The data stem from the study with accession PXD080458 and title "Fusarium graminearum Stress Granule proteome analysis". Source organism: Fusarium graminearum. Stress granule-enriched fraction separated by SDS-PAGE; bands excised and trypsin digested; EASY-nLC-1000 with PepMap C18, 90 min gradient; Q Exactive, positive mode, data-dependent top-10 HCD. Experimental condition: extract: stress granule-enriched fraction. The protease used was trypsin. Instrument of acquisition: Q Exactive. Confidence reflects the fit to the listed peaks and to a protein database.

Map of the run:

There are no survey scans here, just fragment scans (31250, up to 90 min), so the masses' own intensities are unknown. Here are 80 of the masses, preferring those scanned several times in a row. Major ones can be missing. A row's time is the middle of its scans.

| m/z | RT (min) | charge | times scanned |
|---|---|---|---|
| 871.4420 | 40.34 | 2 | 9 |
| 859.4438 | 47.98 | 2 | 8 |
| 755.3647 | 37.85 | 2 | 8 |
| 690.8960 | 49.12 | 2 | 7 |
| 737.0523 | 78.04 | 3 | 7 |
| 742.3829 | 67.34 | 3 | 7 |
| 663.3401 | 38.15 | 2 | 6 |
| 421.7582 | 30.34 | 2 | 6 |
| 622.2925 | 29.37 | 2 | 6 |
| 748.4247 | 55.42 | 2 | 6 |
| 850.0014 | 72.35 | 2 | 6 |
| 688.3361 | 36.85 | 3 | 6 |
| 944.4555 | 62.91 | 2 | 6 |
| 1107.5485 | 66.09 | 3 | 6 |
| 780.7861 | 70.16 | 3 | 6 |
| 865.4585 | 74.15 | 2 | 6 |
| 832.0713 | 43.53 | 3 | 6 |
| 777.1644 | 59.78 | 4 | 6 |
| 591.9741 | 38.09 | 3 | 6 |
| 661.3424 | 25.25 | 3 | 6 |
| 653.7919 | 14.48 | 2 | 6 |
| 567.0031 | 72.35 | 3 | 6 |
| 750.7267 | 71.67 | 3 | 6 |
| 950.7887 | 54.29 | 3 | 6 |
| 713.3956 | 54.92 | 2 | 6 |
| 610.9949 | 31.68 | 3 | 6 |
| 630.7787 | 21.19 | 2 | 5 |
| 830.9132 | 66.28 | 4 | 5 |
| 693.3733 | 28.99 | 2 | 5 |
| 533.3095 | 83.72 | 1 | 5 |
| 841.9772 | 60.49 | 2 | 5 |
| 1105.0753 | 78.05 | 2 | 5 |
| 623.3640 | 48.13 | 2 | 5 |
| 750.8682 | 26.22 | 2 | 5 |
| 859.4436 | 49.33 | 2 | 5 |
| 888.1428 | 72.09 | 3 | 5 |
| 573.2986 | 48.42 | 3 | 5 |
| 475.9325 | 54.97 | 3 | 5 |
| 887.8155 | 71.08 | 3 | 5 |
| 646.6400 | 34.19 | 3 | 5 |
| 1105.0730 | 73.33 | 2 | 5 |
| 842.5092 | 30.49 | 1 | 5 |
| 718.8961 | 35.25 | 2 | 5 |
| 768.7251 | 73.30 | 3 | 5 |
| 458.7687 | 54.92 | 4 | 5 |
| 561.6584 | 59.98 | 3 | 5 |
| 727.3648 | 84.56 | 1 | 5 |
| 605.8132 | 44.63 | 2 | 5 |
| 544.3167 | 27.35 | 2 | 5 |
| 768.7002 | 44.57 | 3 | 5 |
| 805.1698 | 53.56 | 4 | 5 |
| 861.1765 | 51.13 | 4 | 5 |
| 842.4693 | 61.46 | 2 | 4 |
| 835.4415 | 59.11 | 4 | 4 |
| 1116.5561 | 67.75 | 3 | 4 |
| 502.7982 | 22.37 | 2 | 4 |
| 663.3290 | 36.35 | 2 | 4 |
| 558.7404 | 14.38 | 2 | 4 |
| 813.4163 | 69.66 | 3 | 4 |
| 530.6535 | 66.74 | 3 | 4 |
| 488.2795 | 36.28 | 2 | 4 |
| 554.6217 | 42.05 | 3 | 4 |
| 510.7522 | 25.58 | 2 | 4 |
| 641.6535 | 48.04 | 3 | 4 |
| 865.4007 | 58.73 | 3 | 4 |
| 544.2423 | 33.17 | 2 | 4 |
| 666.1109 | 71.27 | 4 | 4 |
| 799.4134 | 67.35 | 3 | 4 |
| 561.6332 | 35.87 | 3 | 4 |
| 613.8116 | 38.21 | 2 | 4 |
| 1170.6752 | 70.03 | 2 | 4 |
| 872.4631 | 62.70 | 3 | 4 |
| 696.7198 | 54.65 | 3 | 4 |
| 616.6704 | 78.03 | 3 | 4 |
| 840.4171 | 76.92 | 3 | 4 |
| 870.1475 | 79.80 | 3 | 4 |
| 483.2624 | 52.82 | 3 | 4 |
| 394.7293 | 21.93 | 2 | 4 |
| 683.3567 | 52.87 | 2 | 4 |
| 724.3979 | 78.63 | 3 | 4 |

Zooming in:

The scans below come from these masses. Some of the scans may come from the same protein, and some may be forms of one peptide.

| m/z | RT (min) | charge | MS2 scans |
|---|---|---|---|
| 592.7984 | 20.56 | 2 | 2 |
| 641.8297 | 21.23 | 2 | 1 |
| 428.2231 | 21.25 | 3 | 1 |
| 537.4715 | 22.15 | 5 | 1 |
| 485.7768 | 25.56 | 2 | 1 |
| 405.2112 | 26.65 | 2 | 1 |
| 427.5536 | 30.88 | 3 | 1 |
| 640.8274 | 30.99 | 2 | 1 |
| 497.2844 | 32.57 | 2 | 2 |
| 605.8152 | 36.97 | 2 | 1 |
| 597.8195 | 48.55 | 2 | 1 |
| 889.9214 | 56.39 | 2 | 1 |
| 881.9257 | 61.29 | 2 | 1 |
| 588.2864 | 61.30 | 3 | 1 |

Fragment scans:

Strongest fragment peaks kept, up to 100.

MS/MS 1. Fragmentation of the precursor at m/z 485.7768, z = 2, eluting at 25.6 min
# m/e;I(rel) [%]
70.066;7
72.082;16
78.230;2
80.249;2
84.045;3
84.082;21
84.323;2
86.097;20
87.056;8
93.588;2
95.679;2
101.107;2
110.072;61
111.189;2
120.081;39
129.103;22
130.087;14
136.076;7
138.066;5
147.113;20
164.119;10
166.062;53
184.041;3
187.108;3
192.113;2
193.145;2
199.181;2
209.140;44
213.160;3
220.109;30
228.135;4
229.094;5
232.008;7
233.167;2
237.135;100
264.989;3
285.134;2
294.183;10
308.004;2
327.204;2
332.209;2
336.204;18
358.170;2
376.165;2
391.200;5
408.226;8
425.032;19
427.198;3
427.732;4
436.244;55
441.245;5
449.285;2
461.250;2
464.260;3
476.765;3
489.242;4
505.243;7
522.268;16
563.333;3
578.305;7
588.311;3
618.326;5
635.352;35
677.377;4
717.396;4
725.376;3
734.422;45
Interpreted peaks: 147.113 = y1+ +K | 294.183 = y2+ +F | 408.226 = y3+ +N | 522.268 = y4+ +N | 635.352 = y5+ +L | 734.422 = y6+ +V | 436.244 = y7++ +H | 237.135 = b2+ +VH | 336.204 = b3+ +V | 449.285 = b4+ +L | 563.333 = b5+ +N | 677.377 = b6+ +N | 129.103 = y1-H2O+ | 130.087 = y1-NH3+ | 391.200 = y3-NH3+ | 505.243 = y4-NH3+ | 618.326 = y5-NH3+ | 717.396 = y6-NH3+ | 427.732 = y7-NH3++ | 209.140 = a2+ | 213.160 = internal VL | 228.135 = internal LN | 229.094 = internal NN | 327.204 = internal VLN | 376.165 = internal NNF | 441.245 = internal VLNN | 464.260 = internal HVLN | 72.082 = Imm-V | 84.082 = Imm-K-NH3 | 86.097 = Imm-L/I | 87.056 = Imm-N | 101.107 = Imm-K | 110.072 = Imm-H | 120.081 = Imm-F
Candidate: VHVLNNFK
Certainty: 99%
Protein: Chromosome 1, complete genome (FG01508.1, I1RD21, Gibberella zeae)

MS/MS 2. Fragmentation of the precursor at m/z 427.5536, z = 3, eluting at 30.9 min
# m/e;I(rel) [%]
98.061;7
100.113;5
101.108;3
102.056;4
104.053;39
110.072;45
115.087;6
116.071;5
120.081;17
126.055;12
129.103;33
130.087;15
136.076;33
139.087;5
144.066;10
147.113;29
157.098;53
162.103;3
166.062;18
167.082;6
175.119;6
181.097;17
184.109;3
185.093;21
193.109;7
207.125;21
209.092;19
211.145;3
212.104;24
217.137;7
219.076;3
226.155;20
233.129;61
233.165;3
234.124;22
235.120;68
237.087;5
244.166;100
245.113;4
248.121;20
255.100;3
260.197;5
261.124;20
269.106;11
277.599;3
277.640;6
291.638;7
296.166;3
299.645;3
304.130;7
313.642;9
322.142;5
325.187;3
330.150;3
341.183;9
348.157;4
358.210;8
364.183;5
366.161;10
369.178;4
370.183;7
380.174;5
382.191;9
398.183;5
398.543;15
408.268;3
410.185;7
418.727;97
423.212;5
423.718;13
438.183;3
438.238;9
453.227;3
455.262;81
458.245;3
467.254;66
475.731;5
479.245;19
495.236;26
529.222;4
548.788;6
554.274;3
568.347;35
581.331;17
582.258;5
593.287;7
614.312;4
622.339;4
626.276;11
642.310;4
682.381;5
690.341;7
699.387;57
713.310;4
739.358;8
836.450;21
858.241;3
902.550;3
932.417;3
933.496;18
Interpreted peaks: 147.113 = y1+ +K | 244.166 = y2+ +P | 358.210 = y3+ +N | 455.262 = y4+ +P | 568.347 = y5+ +L | 699.387 = y6+ +M | 836.450 = y7+ +H | 418.727 = y7++ | 933.496 = y8+ +P | 467.254 = y8++ | 548.788 = y9++ +Y | 398.543 = y10+++ +P | 185.093 = b2+ +SP | 348.157 = b3+ +Y | 291.638 = b5++ +PH | 713.310 = b6+ +M | 129.103 = y1-H2O+ | 130.087 = y1-NH3+ | 226.155 = y2-H2O+ | 341.183 = y3-NH3+ | 438.238 = y4-NH3+ | 167.082 = b2-H2O+ | 157.098 = a2+ | 184.109 = internal PN-CO | 207.125 = internal PH-CO | 211.145 = internal LP | 212.104 = internal PN | 233.129 = internal PY-CO | 235.120 = internal PH | 261.124 = internal PY | 269.106 = internal HM | 325.187 = internal LPN | 366.161 = internal PHM | 382.191 = internal HML | 398.183 = internal YPH | 479.245 = internal PHML | 495.236 = internal PYPH | 529.222 = internal YPHM | 626.276 = internal PYPHM | 690.341 = internal PHMLPN | 739.358 = internal PYPHML | 101.108 = Imm-K | 104.053 = Imm-M | 110.072 = Imm-H | 136.076 = Imm-Y
Candidate: SPYPHMLPNPK
Certainty: 99%
Protein: Chromosome 1, complete genome (FG01508.1, I1RD21, Gibberella zeae)

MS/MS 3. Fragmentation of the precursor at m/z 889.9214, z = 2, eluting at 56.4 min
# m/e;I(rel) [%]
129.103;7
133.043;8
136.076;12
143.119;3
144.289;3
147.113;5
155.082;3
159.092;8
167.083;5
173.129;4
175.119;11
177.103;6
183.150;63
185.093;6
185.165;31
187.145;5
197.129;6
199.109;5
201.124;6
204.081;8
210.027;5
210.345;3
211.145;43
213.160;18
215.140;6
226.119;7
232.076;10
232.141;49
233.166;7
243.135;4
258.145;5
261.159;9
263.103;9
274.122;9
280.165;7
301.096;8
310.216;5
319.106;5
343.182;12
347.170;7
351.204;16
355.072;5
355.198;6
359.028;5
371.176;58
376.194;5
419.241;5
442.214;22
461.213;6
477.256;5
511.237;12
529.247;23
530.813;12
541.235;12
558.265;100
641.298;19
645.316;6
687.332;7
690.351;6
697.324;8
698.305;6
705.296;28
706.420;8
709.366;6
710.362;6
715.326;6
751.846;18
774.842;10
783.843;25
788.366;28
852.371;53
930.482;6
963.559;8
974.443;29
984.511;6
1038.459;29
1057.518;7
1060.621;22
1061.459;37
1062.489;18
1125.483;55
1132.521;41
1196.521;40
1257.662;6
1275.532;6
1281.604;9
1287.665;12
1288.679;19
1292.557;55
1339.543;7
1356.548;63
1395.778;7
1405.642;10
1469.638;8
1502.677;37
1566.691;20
Interpreted peaks: 175.119 = y1+ +R | 232.141 = y2+ +G | 347.170 = y3+ +D | 461.213 = y4+ +N | 558.265 = y5+ +P | 705.296 = y6+ +M[Oxidation] | 852.371 = y7+ +F | 1038.459 = y8+ +W | 1125.483 = y9+ +S | 1196.521 = y10+ +A | 1356.548 = y11+ +C[Carbamidomethyl] | 1469.638 = y12+ +L | 1566.691 = y13+ +P | 783.843 = y13++ | 213.160 = b2+ +VI | 310.216 = b3+ +P | 541.235 = y5-NH3+ | 788.366 = y7-CH4SO+ | 1132.521 = y10-CH4SO+ | 1292.557 = y11-CH4SO+ | 1405.642 = y12-CH4SO+ | 751.846 = y13-CH4SO++ | 774.842 = y13-H2O++ | 185.165 = a2+ | 301.096 = internal C[Carbamidomethyl]AS-H2O | 319.106 = internal C[Carbamidomethyl]AS | 371.176 = internal PLC[Carbamidomethyl] | 442.214 = internal PLC[Carbamidomethyl]A | 529.247 = internal PLC[Carbamidomethyl]AS | 715.326 = internal PLC[Carbamidomethyl]ASW | 133.043 = Imm-C(cam) | 159.092 = Imm-W
Candidate: VIPLC[Carbamidomethyl]ASWFM[Oxidation]PNDGR
Certainty: 99%
Protein: Chromosome 1, complete genome (FG01508.1, I1RD21, Gibberella zeae)

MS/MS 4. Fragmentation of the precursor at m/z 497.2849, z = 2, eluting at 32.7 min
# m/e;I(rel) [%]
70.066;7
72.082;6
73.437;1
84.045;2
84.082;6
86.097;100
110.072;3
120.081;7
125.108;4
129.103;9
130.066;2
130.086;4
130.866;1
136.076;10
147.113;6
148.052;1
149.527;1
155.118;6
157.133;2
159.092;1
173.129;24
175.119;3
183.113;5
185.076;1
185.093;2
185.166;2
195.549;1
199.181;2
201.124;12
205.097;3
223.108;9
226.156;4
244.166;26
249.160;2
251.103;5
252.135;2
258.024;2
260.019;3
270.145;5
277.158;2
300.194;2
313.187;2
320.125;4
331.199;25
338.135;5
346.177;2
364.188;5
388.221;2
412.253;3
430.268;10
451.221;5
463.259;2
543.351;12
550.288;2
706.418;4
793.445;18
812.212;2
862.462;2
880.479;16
Interpreted peaks: 147.113 = y1+ +K | 244.166 = y2+ +P | 331.199 = y3+ +S | 430.268 = y4+ +V | 543.351 = y5+ +L | 706.418 = y6+ +Y | 793.445 = y7+ +S | 880.479 = y8+ +S | 201.124 = b2+ +LS | 451.221 = b4+ +SY | 129.103 = y1-H2O+ | 130.086 = y1-NH3+ | 226.156 = y2-H2O+ | 313.187 = y3-H2O+ | 412.253 = y4-H2O+ | 388.221 = y7-H2O++ | 862.462 = y8-H2O+ | 183.113 = b2-H2O+ | 270.145 = b3-H2O+ | 173.129 = a2+ | 185.093 = internal SP | 223.108 = internal SY-CO | 249.160 = internal YL-CO | 251.103 = internal SY | 277.158 = internal YL | 300.194 = internal LVS | 320.125 = internal SSY-H2O | 338.135 = internal SSY | 346.177 = internal SYL-H2O | 364.188 = internal SYL | 463.259 = internal SYLV | 70.066 = Imm-P | 72.082 = Imm-V | 84.082 = Imm-K-NH3 | 86.097 = Imm-L/I | 136.076 = Imm-Y
Candidate: LSSYLVSPK
Certainty: 99%
Protein: Chromosome 1, complete genome (FG01508.1, I1RD21, Gibberella zeae)

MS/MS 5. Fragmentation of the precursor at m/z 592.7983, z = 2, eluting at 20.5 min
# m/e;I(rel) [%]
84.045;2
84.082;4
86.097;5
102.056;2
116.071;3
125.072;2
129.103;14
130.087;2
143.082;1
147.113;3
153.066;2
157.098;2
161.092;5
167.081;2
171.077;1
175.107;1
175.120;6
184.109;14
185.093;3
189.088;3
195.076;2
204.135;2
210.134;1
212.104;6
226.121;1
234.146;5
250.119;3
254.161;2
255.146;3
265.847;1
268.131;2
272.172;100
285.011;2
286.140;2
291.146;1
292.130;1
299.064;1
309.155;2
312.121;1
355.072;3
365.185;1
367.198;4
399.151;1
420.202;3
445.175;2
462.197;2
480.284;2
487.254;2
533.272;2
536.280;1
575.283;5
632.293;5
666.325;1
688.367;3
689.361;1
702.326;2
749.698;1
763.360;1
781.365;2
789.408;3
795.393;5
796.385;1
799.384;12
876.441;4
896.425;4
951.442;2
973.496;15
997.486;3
Interpreted peaks: 175.120 = y1+ +R | 272.172 = y2+ +P | 575.283 = y5+ +STD | 688.367 = y6+ +I | 789.408 = y7+ +T | 876.441 = y8+ +S | 973.496 = y9+ +P | 487.254 = y9++ | 212.104 = b2+ +NP | 309.155 = b3+ +P | 254.161 = y2-H2O+ | 255.146 = y2-NH3+ | 195.076 = b2-NH3+ | 291.146 = b3-H2O+ | 292.130 = b3-NH3+ | 781.365 = b8-NH3+ | 184.109 = a2+ | 157.098 = internal PS-CO | 161.092 = internal ST-CO | 167.081 = internal PS-H2O | 171.077 = internal ST-H2O | 185.093 = internal PS | 189.088 = internal ST | 268.131 = internal PST-H2O | 286.140 = internal PST | 86.097 = Imm-L/I
Candidate: NPPSTISTDPR
Certainty: 99%
Protein: Chromosome 1, complete genome (FG01508.1, I1RD21, Gibberella zeae)

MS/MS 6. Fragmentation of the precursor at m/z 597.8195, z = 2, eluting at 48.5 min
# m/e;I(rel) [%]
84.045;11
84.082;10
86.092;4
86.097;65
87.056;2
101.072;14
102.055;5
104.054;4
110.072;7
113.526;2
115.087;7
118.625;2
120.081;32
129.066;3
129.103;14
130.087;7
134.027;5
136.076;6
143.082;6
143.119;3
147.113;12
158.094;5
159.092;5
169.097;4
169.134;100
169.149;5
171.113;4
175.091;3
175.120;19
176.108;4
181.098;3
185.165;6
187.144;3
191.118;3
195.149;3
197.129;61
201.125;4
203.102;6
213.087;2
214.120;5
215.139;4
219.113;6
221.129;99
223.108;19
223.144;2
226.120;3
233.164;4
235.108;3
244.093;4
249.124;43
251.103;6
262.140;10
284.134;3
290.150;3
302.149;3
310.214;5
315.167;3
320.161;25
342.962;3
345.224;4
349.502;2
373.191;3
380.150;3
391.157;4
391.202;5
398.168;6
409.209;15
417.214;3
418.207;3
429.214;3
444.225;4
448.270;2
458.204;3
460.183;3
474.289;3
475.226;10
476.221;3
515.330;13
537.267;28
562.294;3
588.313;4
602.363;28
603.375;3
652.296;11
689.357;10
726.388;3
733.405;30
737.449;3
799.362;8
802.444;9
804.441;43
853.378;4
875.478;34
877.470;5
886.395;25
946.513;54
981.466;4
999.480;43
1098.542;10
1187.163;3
Interpreted peaks: 175.120 = y1+ +R | 345.224 = y3+ +GI | 515.330 = y5+ +GL | 602.363 = y6+ +S | 733.405 = y7+ +M | 804.441 = y8+ +A | 875.478 = y9+ +A | 946.513 = y10+ +A | 249.124 = b2+ +TF | 320.161 = b3+ +A | 391.202 = b4+ +A | 158.094 = y1-NH3+ | 302.149 = b3-H2O+ | 373.191 = b4-H2O+ | 444.225 = b5-H2O+ | 221.129 = a2+ | 115.087 = internal AA-CO | 143.082 = internal AA | 143.119 = internal GL-CO | 171.113 = internal GL | 191.118 = internal FA-CO | 214.120 = internal AAA | 219.113 = internal FA | 290.150 = internal FAA | 315.167 = internal SGLG | 86.097 = Imm-L/I | 104.054 = Imm-M | 120.081 = Imm-F
Candidate: TFAAAMSGLGIR
Certainty: 99%
Protein: Chromosome 1, complete genome (FG01508.1, I1RD21, Gibberella zeae)

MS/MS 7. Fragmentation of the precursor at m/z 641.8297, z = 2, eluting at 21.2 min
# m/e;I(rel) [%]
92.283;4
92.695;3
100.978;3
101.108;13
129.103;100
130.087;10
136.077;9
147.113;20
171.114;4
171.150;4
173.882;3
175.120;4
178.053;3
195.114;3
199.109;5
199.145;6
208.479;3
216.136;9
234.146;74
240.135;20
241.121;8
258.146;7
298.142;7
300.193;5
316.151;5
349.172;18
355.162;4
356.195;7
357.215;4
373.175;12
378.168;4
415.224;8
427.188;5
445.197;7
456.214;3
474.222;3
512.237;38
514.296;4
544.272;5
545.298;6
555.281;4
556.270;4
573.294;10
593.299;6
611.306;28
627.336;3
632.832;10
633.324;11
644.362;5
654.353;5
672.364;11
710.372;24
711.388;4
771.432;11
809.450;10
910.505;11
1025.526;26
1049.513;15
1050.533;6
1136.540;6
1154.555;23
Interpreted peaks: 147.113 = y1+ +K | 234.146 = y2+ +S | 349.172 = y3+ +D | 512.237 = y4+ +Y | 611.306 = y5+ +V | 710.372 = y6+ +V | 809.450 = y7+ +V | 910.505 = y8+ +T | 1025.526 = y9+ +D | 1154.555 = y10+ +E | 258.146 = b2+ +KE | 373.175 = b3+ +D | 474.222 = b4+ +T | 573.294 = b5+ +V | 672.364 = b6+ +V | 771.432 = b7+ +V | 1049.513 = b9+ +YD | 1136.540 = b10+ +S | 129.103 = y1-H2O+ | 130.087 = y1-NH3+ | 216.136 = y2-H2O+ | 593.299 = y5-H2O+ | 240.135 = b2-H2O+ | 241.121 = b2-NH3+ | 355.162 = b3-H2O+ | 456.214 = b4-H2O+ | 555.281 = b5-H2O+ | 556.270 = b5-NH3+ | 654.353 = b6-H2O+ | 101.108 = a1+ | 545.298 = a5+ | 644.362 = a6+ | 632.832 = parent-H2O++ | 633.324 = parent-NH3++ | 171.150 = internal VV-CO | 199.145 = internal VV | 298.142 = internal DTV-H2O | 300.193 = internal TVV | 316.151 = internal DTV | 378.168 = internal VYD | 415.224 = internal DTVV | 445.197 = internal EDTV | 136.077 = Imm-Y
Candidate: KEDTVVVYDSK
Certainty: 99%
Protein: Chromosome 1, complete genome (FG01508.1, I1RD21, Gibberella zeae)

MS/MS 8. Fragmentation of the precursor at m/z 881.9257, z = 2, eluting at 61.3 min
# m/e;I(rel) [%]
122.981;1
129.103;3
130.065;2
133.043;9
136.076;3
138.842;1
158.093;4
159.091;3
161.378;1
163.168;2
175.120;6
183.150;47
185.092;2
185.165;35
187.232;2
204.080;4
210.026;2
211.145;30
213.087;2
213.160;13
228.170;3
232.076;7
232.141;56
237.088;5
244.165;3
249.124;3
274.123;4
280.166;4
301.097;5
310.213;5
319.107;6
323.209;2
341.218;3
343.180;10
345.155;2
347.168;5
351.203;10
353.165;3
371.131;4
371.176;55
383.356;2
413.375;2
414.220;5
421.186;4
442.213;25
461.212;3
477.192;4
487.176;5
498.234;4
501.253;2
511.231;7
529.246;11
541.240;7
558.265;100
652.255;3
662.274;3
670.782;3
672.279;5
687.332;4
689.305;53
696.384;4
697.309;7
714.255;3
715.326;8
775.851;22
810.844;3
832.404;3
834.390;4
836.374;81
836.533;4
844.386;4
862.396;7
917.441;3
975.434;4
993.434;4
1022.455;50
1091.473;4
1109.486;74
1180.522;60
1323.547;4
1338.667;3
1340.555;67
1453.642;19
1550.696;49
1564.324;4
Against scan 3, this peptide measures about 15.99 Da lighter. Shared peaks include scan 3's b2+, b3+, y1+, y2+, y3+, y4+ and y5+. Moved by the same mass: scan 3's y6+ to 689.305, y7+ to 836.374, y8+ to 1022.455, y9+ to 1109.486, y10+ to 1180.522.
Interpreted peaks: 175.120 = y1+ +R | 232.141 = y2+ +G | 347.168 = y3+ +D | 461.212 = y4+ +N | 558.265 = y5+ +P | 689.305 = y6+ +M | 836.374 = y7+ +F | 1022.455 = y8+ +W | 1109.486 = y9+ +S | 1180.522 = y10+ +A | 1340.555 = y11+ +C[Carbamidomethyl] | 670.782 = y11++ | 1453.642 = y12+ +L | 1550.696 = y13+ +P | 775.851 = y13++ | 213.160 = b2+ +VI | 310.213 = b3+ +P | 158.093 = y1-NH3+ | 541.240 = y5-NH3+ | 672.279 = y6-NH3+ | 1091.473 = y9-H2O+ | 662.274 = y11-NH3++ | 185.165 = a2+ | 183.150 = internal IP-CO | 204.080 = internal C[Carbamidomethyl]A-CO | 211.145 = internal IP | 232.076 = internal C[Carbamidomethyl]A | 274.123 = internal LC[Carbamidomethyl] | 301.097 = internal C[Carbamidomethyl]AS-H2O | 319.107 = internal C[Carbamidomethyl]AS | 345.155 = internal ASW | 371.176 = internal PLC[Carbamidomethyl] | 421.186 = internal SWF | 442.213 = internal PLC[Carbamidomethyl]A | 529.246 = internal PLC[Carbamidomethyl]AS | 715.326 = internal PLC[Carbamidomethyl]ASW | 133.043 = Imm-C(cam) | 159.091 = Imm-W
Candidate: VIPLC[Carbamidomethyl]ASWFMPNDGR
Certainty: 99%
Protein: Chromosome 1, complete genome (FG01508.1, I1RD21, Gibberella zeae)

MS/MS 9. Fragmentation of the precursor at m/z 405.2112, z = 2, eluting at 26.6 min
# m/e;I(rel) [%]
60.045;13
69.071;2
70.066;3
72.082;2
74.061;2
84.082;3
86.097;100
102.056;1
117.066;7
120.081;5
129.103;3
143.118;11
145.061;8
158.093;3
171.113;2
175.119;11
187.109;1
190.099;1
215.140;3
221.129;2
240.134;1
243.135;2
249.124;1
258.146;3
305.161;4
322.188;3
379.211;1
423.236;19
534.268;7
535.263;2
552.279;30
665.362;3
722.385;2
Interpreted peaks: 175.119 = y1+ +R | 322.188 = y2+ +F | 423.236 = y3+ +T | 552.279 = y4+ +E | 665.362 = y5+ +I | 722.385 = y6+ +G | 145.061 = b2+ +SG | 258.146 = b3+ +I | 158.093 = y1-NH3+ | 305.161 = y2-NH3+ | 534.268 = y4-H2O+ | 240.134 = b3-H2O+ | 60.045 = a1+ | 117.066 = a2+ | 143.118 = internal GI-CO | 171.113 = internal GI | 215.140 = internal IE-CO | 221.129 = internal TF-CO | 243.135 = internal IE | 249.124 = internal TF | 74.061 = Imm-T | 86.097 = Imm-L/I | 102.056 = Imm-E | 120.081 = Imm-F
Candidate: SGIETFR
Certainty: 99%
Protein: Chromosome 1, complete genome (FG01508.1, I1RD21, Gibberella zeae)

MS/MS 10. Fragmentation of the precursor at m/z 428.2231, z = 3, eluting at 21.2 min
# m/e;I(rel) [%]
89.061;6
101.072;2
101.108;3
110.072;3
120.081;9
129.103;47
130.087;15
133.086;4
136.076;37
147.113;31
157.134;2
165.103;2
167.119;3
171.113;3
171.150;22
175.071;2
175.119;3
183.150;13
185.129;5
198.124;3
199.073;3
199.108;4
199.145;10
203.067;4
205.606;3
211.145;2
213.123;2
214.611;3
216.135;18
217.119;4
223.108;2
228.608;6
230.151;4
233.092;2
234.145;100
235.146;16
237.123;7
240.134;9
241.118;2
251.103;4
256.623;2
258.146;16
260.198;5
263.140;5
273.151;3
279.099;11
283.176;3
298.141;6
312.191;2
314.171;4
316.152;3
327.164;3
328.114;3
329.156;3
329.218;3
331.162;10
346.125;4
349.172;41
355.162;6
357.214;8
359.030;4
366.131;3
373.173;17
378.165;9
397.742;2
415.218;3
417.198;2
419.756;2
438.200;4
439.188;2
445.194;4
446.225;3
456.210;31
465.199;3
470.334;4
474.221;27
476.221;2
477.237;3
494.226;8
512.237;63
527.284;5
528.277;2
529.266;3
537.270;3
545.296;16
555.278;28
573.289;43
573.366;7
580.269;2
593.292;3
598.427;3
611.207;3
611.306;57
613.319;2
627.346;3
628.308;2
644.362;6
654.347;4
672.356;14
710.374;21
Same neutral mass as scan 7, in a different charge state and at about the same time. Recurring here: scan 7's b5+, b6+, y1+, y2+, y3+, y4+, y5+ and y6+.
Interpreted peaks: 147.113 = y1+ +K | 234.145 = y2+ +S | 349.172 = y3+ +D | 512.237 = y4+ +Y | 256.623 = y4++ | 611.306 = y5+ +V | 710.374 = y6+ +V | 258.146 = b2+ +KE | 373.173 = b3+ +D | 474.221 = b4+ +T | 573.289 = b5+ +V | 672.356 = b6+ +V | 129.103 = y1-H2O+ | 130.087 = y1-NH3+ | 216.135 = y2-H2O+ | 217.119 = y2-NH3+ | 331.162 = y3-H2O+ | 494.226 = y4-H2O+ | 593.292 = y5-H2O+ | 240.134 = b2-H2O+ | 241.118 = b2-NH3+ | 355.162 = b3-H2O+ | 456.210 = b4-H2O+ | 228.608 = b4-H2O++ | 555.278 = b5-H2O+ | 654.347 = b6-H2O+ | 101.108 = a1+ | 230.151 = a2+ | 446.225 = a4+ | 545.296 = a5+ | 644.362 = a6+ | 171.150 = internal VV-CO | 175.071 = internal DS-CO | 199.145 = internal VV | 203.067 = internal DS | 235.146 = internal VY-CO | 251.103 = internal YD-CO | 263.140 = internal VY | 279.099 = internal YD | 298.141 = internal DTV-H2O | 316.152 = internal DTV | 328.114 = internal EDT-H2O | 346.125 = internal EDT | 366.131 = internal YDS | 378.165 = internal VYD | 415.218 = internal DTVV | 445.194 = internal EDTV | 465.199 = internal VYDS | 477.237 = internal VVYD | 136.076 = Imm-Y
Candidate: KEDTVVVYDSK
Certainty: 99%
Protein: Chromosome 1, complete genome (FG01508.1, I1RD21, Gibberella zeae)

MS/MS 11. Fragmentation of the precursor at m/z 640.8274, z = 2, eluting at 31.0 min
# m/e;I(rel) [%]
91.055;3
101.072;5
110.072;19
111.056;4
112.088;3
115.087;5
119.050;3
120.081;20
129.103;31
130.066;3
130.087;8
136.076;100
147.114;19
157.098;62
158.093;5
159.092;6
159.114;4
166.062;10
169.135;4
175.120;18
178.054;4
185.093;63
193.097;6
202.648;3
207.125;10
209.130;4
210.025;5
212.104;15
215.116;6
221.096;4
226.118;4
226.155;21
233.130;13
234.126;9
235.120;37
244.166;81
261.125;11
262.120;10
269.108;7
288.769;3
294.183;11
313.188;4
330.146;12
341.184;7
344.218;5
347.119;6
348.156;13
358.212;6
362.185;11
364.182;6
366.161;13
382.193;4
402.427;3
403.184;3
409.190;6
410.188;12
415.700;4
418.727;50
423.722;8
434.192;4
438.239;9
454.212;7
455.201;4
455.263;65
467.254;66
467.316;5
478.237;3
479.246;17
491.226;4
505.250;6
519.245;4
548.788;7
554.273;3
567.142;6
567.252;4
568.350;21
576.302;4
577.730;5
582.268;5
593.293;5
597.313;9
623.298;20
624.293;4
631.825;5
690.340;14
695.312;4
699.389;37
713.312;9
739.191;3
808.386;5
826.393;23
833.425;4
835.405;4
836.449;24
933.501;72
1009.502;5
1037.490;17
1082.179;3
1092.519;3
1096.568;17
The same neutral mass as scan 2, at another charge and at about the same time. Shared peaks include that scan's y4+, y5+, y6+, y7+, y7++, y8+, y8++ and y9++.
Interpreted peaks: 147.114 = y1+ +K | 244.166 = y2+ +P | 358.212 = y3+ +N | 455.263 = y4+ +P | 568.350 = y5+ +L | 699.389 = y6+ +M | 836.449 = y7+ +H | 418.727 = y7++ | 933.501 = y8+ +P | 467.254 = y8++ | 1096.568 = y9+ +Y | 548.788 = y9++ | 597.313 = y10++ +P | 185.093 = b2+ +SP | 348.156 = b3+ +Y | 582.268 = b5+ +PH | 713.312 = b6+ +M | 826.393 = b7+ +L | 1037.490 = b9+ +PN | 519.245 = b9++ | 129.103 = y1-H2O+ | 130.087 = y1-NH3+ | 226.155 = y2-H2O+ | 341.184 = y3-NH3+ | 438.239 = y4-NH3+ | 330.146 = b3-H2O+ | 808.386 = b7-H2O+ | 157.098 = a2+ | 554.273 = a5+ | 1009.502 = a9+ | 631.825 = parent-H2O++ | 207.125 = internal PH-CO | 212.104 = internal PN | 233.130 = internal PY-CO | 235.120 = internal PH | 261.125 = internal PY | 269.108 = internal HM | 366.161 = internal PHM | 382.193 = internal HML | 479.246 = internal PHML | 576.302 = internal PHMLP | 690.340 = internal PHMLPN | 110.072 = Imm-H | 136.076 = Imm-Y
Candidate: SPYPHMLPNPK
Certainty: 99%
Protein: Chromosome 1, complete genome (FG01508.1, I1RD21, Gibberella zeae)

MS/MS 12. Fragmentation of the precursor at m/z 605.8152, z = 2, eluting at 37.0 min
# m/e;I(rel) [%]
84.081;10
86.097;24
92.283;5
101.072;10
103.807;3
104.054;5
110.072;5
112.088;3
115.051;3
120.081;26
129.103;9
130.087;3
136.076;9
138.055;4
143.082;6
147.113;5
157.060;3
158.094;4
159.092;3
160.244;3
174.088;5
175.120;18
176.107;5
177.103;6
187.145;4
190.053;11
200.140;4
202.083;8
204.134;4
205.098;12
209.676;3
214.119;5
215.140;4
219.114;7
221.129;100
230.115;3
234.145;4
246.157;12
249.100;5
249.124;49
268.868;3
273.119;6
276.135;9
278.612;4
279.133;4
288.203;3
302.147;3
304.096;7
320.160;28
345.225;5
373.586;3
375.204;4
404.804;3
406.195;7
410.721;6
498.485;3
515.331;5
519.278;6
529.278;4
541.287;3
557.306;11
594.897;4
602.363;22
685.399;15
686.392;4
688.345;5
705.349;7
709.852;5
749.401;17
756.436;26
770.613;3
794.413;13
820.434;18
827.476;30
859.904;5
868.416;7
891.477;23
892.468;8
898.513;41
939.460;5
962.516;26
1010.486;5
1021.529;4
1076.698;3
Compared with scan 6, this peptide measures about 15.99 Da heavier. Recurring here: scan 6's b2+, b3+, y1+, y3+, y5+ and y6+. Shifted by that mass: that scan's y7+ to 749.401, y8+ to 820.434, y9+ to 891.477, y10+ to 962.516.
Interpreted peaks: 175.120 = y1+ +R | 288.203 = y2+ +I | 345.225 = y3+ +G | 515.331 = y5+ +GL | 602.363 = y6+ +S | 749.401 = y7+ +M[Oxidation] | 375.204 = y7++ | 820.434 = y8+ +A | 410.721 = y8++ | 891.477 = y9+ +A | 962.516 = y10+ +A | 249.124 = b2+ +TF | 320.160 = b3+ +A | 158.094 = y1-NH3+ | 685.399 = y7-CH4SO+ | 756.436 = y8-CH4SO+ | 827.476 = y9-CH4SO+ | 898.513 = y10-CH4SO+ | 302.147 = b3-H2O+ | 221.129 = a2+ | 143.082 = internal AA | 214.119 = internal AAA | 219.114 = internal FA | 86.097 = Imm-L/I | 104.054 = Imm-M | 112.088 = Imm-R-NH3 | 120.081 = Imm-F
Candidate: TFAAAM[Oxidation]SGLGIR
Certainty: 99%
Protein: Chromosome 1, complete genome (FG01508.1, I1RD21, Gibberella zeae)

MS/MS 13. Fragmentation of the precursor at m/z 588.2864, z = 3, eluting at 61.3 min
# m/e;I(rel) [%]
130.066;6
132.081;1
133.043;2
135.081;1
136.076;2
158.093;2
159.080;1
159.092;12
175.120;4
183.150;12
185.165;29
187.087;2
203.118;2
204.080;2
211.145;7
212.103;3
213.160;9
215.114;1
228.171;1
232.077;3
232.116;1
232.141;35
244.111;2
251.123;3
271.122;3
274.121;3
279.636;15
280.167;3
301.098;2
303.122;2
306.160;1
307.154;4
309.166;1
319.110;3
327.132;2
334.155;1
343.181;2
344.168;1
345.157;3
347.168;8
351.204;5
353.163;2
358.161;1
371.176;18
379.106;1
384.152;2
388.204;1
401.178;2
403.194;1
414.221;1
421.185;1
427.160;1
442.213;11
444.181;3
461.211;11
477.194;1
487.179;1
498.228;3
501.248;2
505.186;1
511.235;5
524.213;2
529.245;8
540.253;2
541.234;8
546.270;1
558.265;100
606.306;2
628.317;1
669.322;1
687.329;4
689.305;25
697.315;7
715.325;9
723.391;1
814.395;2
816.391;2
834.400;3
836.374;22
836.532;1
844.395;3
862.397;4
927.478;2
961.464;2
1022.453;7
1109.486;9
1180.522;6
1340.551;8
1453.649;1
The same neutral mass as scan 8, in a different charge state and at about the same time. Recurring here: that scan's y5+, y6+, y7+, y8+, y9+, y10+, y11+ and y12+.
Interpreted peaks: 175.120 = y1+ +R | 232.141 = y2+ +G | 347.168 = y3+ +D | 461.211 = y4+ +N | 558.265 = y5+ +P | 279.636 = y5++ | 689.305 = y6+ +M | 345.157 = y6++ | 836.374 = y7+ +F | 1022.453 = y8+ +W | 1109.486 = y9+ +S | 1180.522 = y10+ +A | 1340.551 = y11+ +C[Carbamidomethyl] | 1453.649 = y12+ +L | 213.160 = b2+ +VI | 927.478 = b8+ | 158.093 = y1-NH3+ | 215.114 = y2-NH3+ | 444.181 = y4-NH3+ | 540.253 = y5-H2O+ | 541.234 = y5-NH3+ | 271.122 = y5-NH3++ | 723.391 = b7-H2O+ | 185.165 = a2+ | 183.150 = internal IP-CO | 204.080 = internal C[Carbamidomethyl]A-CO | 211.145 = internal IP | 212.103 = internal PN | 232.077 = internal C[Carbamidomethyl]A | 274.121 = internal LC[Carbamidomethyl] | 301.098 = internal C[Carbamidomethyl]AS-H2O | 306.160 = internal WF-CO | 319.110 = internal C[Carbamidomethyl]AS | 327.132 = internal PND | 334.155 = internal WF | 371.176 = internal PLC[Carbamidomethyl] | 384.152 = internal PNDG | 421.185 = internal SWF | 442.213 = internal PLC[Carbamidomethyl]A | 505.186 = internal C[Carbamidomethyl]ASW | 529.245 = internal PLC[Carbamidomethyl]AS | 715.325 = internal PLC[Carbamidomethyl]ASW | 133.043 = Imm-C(cam) | 159.092 = Imm-W
Candidate: VIPLC[Carbamidomethyl]ASWFMPNDGR
Certainty: 99%
Protein: Chromosome 1, complete genome (FG01508.1, I1RD21, Gibberella zeae)

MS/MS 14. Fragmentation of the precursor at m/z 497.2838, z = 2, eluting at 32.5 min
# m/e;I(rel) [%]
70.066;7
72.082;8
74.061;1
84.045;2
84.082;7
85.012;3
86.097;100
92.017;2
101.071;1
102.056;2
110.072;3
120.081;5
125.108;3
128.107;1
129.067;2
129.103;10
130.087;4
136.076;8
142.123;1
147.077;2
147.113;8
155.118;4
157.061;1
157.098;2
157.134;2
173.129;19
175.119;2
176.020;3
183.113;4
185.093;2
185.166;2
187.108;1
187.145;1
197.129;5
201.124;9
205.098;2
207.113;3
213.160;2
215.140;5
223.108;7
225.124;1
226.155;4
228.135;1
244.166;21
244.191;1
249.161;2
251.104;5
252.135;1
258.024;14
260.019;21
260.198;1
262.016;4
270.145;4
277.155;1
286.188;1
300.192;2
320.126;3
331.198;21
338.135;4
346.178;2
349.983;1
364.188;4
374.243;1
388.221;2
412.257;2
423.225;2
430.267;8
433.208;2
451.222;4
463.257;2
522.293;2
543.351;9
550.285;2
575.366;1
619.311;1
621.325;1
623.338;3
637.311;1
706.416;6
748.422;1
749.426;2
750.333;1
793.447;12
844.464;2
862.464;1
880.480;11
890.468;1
The same precursor as scan 4 and at about the same time. The peaks in common include that scan's y1+, y2+, y3+, y4+, y5+, y6+, y7+ and y8+.
Interpreted peaks: 147.113 = y1+ +K | 244.166 = y2+ +P | 331.198 = y3+ +S | 430.267 = y4+ +V | 543.351 = y5+ +L | 706.416 = y6+ +Y | 793.447 = y7+ +S | 880.480 = y8+ +S | 201.124 = b2+ +LS | 451.222 = b4+ +SY | 129.103 = y1-H2O+ | 130.087 = y1-NH3+ | 226.155 = y2-H2O+ | 412.257 = y4-H2O+ | 388.221 = y7-H2O++ | 862.464 = y8-H2O+ | 183.113 = b2-H2O+ | 270.145 = b3-H2O+ | 433.208 = b4-H2O+ | 173.129 = a2+ | 423.225 = a4+ | 157.098 = internal SP-CO | 185.093 = internal SP | 185.166 = internal LV-CO | 187.108 = internal VS | 213.160 = internal LV | 223.108 = internal SY-CO | 249.161 = internal YL-CO | 251.104 = internal SY | 277.155 = internal YL | 300.192 = internal LVS | 320.126 = internal SSY-H2O | 338.135 = internal SSY | 346.178 = internal SYL-H2O | 364.188 = internal SYL | 463.257 = internal SYLV | 70.066 = Imm-P | 72.082 = Imm-V | 84.082 = Imm-K-NH3 | 86.097 = Imm-L/I | 136.076 = Imm-Y
Candidate: LSSYLVSPK
Certainty: 99%
Protein: Chromosome 1, complete genome (FG01508.1, I1RD21, Gibberella zeae)

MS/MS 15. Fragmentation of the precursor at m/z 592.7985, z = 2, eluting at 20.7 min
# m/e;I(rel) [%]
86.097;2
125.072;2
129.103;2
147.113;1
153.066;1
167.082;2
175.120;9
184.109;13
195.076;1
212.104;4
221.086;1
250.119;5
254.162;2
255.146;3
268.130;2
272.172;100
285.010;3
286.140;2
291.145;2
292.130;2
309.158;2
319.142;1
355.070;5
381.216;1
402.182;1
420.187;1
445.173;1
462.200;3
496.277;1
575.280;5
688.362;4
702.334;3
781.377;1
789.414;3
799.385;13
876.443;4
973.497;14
The same precursor as scan 5 and at about the same time. Shared peaks include scan 5's b3+, y1+, y2+, y5+, y6+, y7+, y8+ and y9+.
Interpreted peaks: 175.120 = y1+ +R | 272.172 = y2+ +P | 575.280 = y5+ +STD | 688.362 = y6+ +I | 789.414 = y7+ +T | 876.443 = y8+ +S | 973.497 = y9+ +P | 212.104 = b2+ +NP | 309.158 = b3+ +P | 254.162 = y2-H2O+ | 255.146 = y2-NH3+ | 195.076 = b2-NH3+ | 291.145 = b3-H2O+ | 292.130 = b3-NH3+ | 781.377 = b8-NH3+ | 184.109 = a2+ | 268.130 = internal PST-H2O | 286.140 = internal PST | 496.277 = internal PPSTI | 86.097 = Imm-L/I
Candidate: NPPSTISTDPR
Certainty: 99%
Protein: Chromosome 1, complete genome (FG01508.1, I1RD21, Gibberella zeae)

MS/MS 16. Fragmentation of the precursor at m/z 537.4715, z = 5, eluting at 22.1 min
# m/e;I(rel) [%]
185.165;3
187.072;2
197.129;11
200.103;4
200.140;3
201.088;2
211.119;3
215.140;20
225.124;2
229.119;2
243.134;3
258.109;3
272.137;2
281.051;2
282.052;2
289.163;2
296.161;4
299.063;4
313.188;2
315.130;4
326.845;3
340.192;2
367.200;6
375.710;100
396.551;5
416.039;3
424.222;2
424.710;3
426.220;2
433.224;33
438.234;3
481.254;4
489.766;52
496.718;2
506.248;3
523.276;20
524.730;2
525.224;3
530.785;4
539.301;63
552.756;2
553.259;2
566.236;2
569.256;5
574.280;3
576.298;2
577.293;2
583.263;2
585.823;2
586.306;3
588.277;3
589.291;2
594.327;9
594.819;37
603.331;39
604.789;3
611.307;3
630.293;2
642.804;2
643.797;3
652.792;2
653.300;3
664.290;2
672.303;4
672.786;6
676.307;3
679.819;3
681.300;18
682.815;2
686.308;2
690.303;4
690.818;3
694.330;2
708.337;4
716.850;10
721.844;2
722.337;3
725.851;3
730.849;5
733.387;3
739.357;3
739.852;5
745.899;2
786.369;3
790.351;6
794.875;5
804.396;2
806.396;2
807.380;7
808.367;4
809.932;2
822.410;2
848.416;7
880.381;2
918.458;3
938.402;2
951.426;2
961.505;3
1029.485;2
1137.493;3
Interpreted peaks: 289.163 = y2+ +NR | 426.220 = y3+ +H | 523.276 = y4+ +P | 340.192 = y5++ +R | 375.710 = y6++ +A | 433.224 = y7++ +D | 489.766 = y8++ +I | 326.845 = y8+++ | 539.301 = y9++ +V | 603.331 = y10++ +Q | 745.899 = y13++ +EGV | 809.932 = y15++ +GA | 243.134 = b2+ +EI | 808.367 = b7+ | 739.852 = b14++ | 272.137 = y2-NH3+ | 506.248 = y4-NH3+ | 733.387 = y6-NH3+ | 367.200 = y6-NH3++ | 848.416 = y7-NH3+ | 424.710 = y7-NH3++ | 961.505 = y8-NH3+ | 481.254 = y8-NH3++ | 530.785 = y9-NH3++ | 594.327 = y10-H2O++ | 594.819 = y10-NH3++ | 225.124 = b2-H2O+ | 296.161 = b3-H2O+ | 424.222 = b4-H2O+ | 676.307 = b6-H2O+ | 790.351 = b7-H2O+ | 552.756 = b10-H2O++ | 588.277 = b11-H2O++ | 652.792 = b12-H2O++ | 730.849 = b14-H2O++ | 794.875 = b15-H2O++ | 215.140 = a2+ | 187.072 = internal EG | 200.103 = internal AQ | 201.088 = internal AE | 229.119 = internal ID | 258.109 = internal EGA | 313.188 = internal IAQ | 315.130 = internal AQD | 553.259 = b10-H2O++ isotope
Candidate: EIAQDHNKEGAEGVQVIDARPHNR
Certainty: 99%
Protein: Chromosome 1, complete genome (FG01508.1, I1RD21, Gibberella zeae)

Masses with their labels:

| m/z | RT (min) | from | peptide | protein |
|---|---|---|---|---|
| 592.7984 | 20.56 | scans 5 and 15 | NPPSTISTDPR | Chromosome 1, complete genome (I1RD21) |
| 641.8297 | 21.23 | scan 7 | KEDTVVVYDSK | Chromosome 1, complete genome (I1RD21) |
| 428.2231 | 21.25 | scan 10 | KEDTVVVYDSK | Chromosome 1, complete genome (I1RD21) |
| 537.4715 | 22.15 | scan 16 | EIAQDHNKEGAEGVQVIDARPHNR | Chromosome 1, complete genome (I1RD21) |
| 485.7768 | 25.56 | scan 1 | VHVLNNFK | Chromosome 1, complete genome (I1RD21) |
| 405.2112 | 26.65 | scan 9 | SGIETFR | Chromosome 1, complete genome (I1RD21) |
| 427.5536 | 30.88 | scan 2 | SPYPHMLPNPK | Chromosome 1, complete genome (I1RD21) |
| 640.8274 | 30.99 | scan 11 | SPYPHMLPNPK | Chromosome 1, complete genome (I1RD21) |
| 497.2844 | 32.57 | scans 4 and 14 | LSSYLVSPK | Chromosome 1, complete genome (I1RD21) |
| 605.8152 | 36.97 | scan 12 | TFAAAM[Oxidation]SGLGIR | Chromosome 1, complete genome (I1RD21) |
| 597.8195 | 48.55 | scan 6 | TFAAAMSGLGIR | Chromosome 1, complete genome (I1RD21) |
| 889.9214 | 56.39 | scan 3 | VIPLC[Carbamidomethyl]ASWFM[Oxidation]PNDGR | Chromosome 1, complete genome (I1RD21) |
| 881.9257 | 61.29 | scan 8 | VIPLC[Carbamidomethyl]ASWFMPNDGR | Chromosome 1, complete genome (I1RD21) |
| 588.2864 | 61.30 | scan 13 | VIPLC[Carbamidomethyl]ASWFMPNDGR | Chromosome 1, complete genome (I1RD21) |

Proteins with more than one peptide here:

- Scans 1, 2, 3, 4, 5, 6, 7, 8, 9, 10, 11, 12, 13, 14, 15 and 16: 9 peptides of Chromosome 1, complete genome (FG01508.1, I1RD21, Gibberella zeae). These scans cover residues 32-40, 49-81, 101-134, 156-163 and 203-226 of its 338 residues.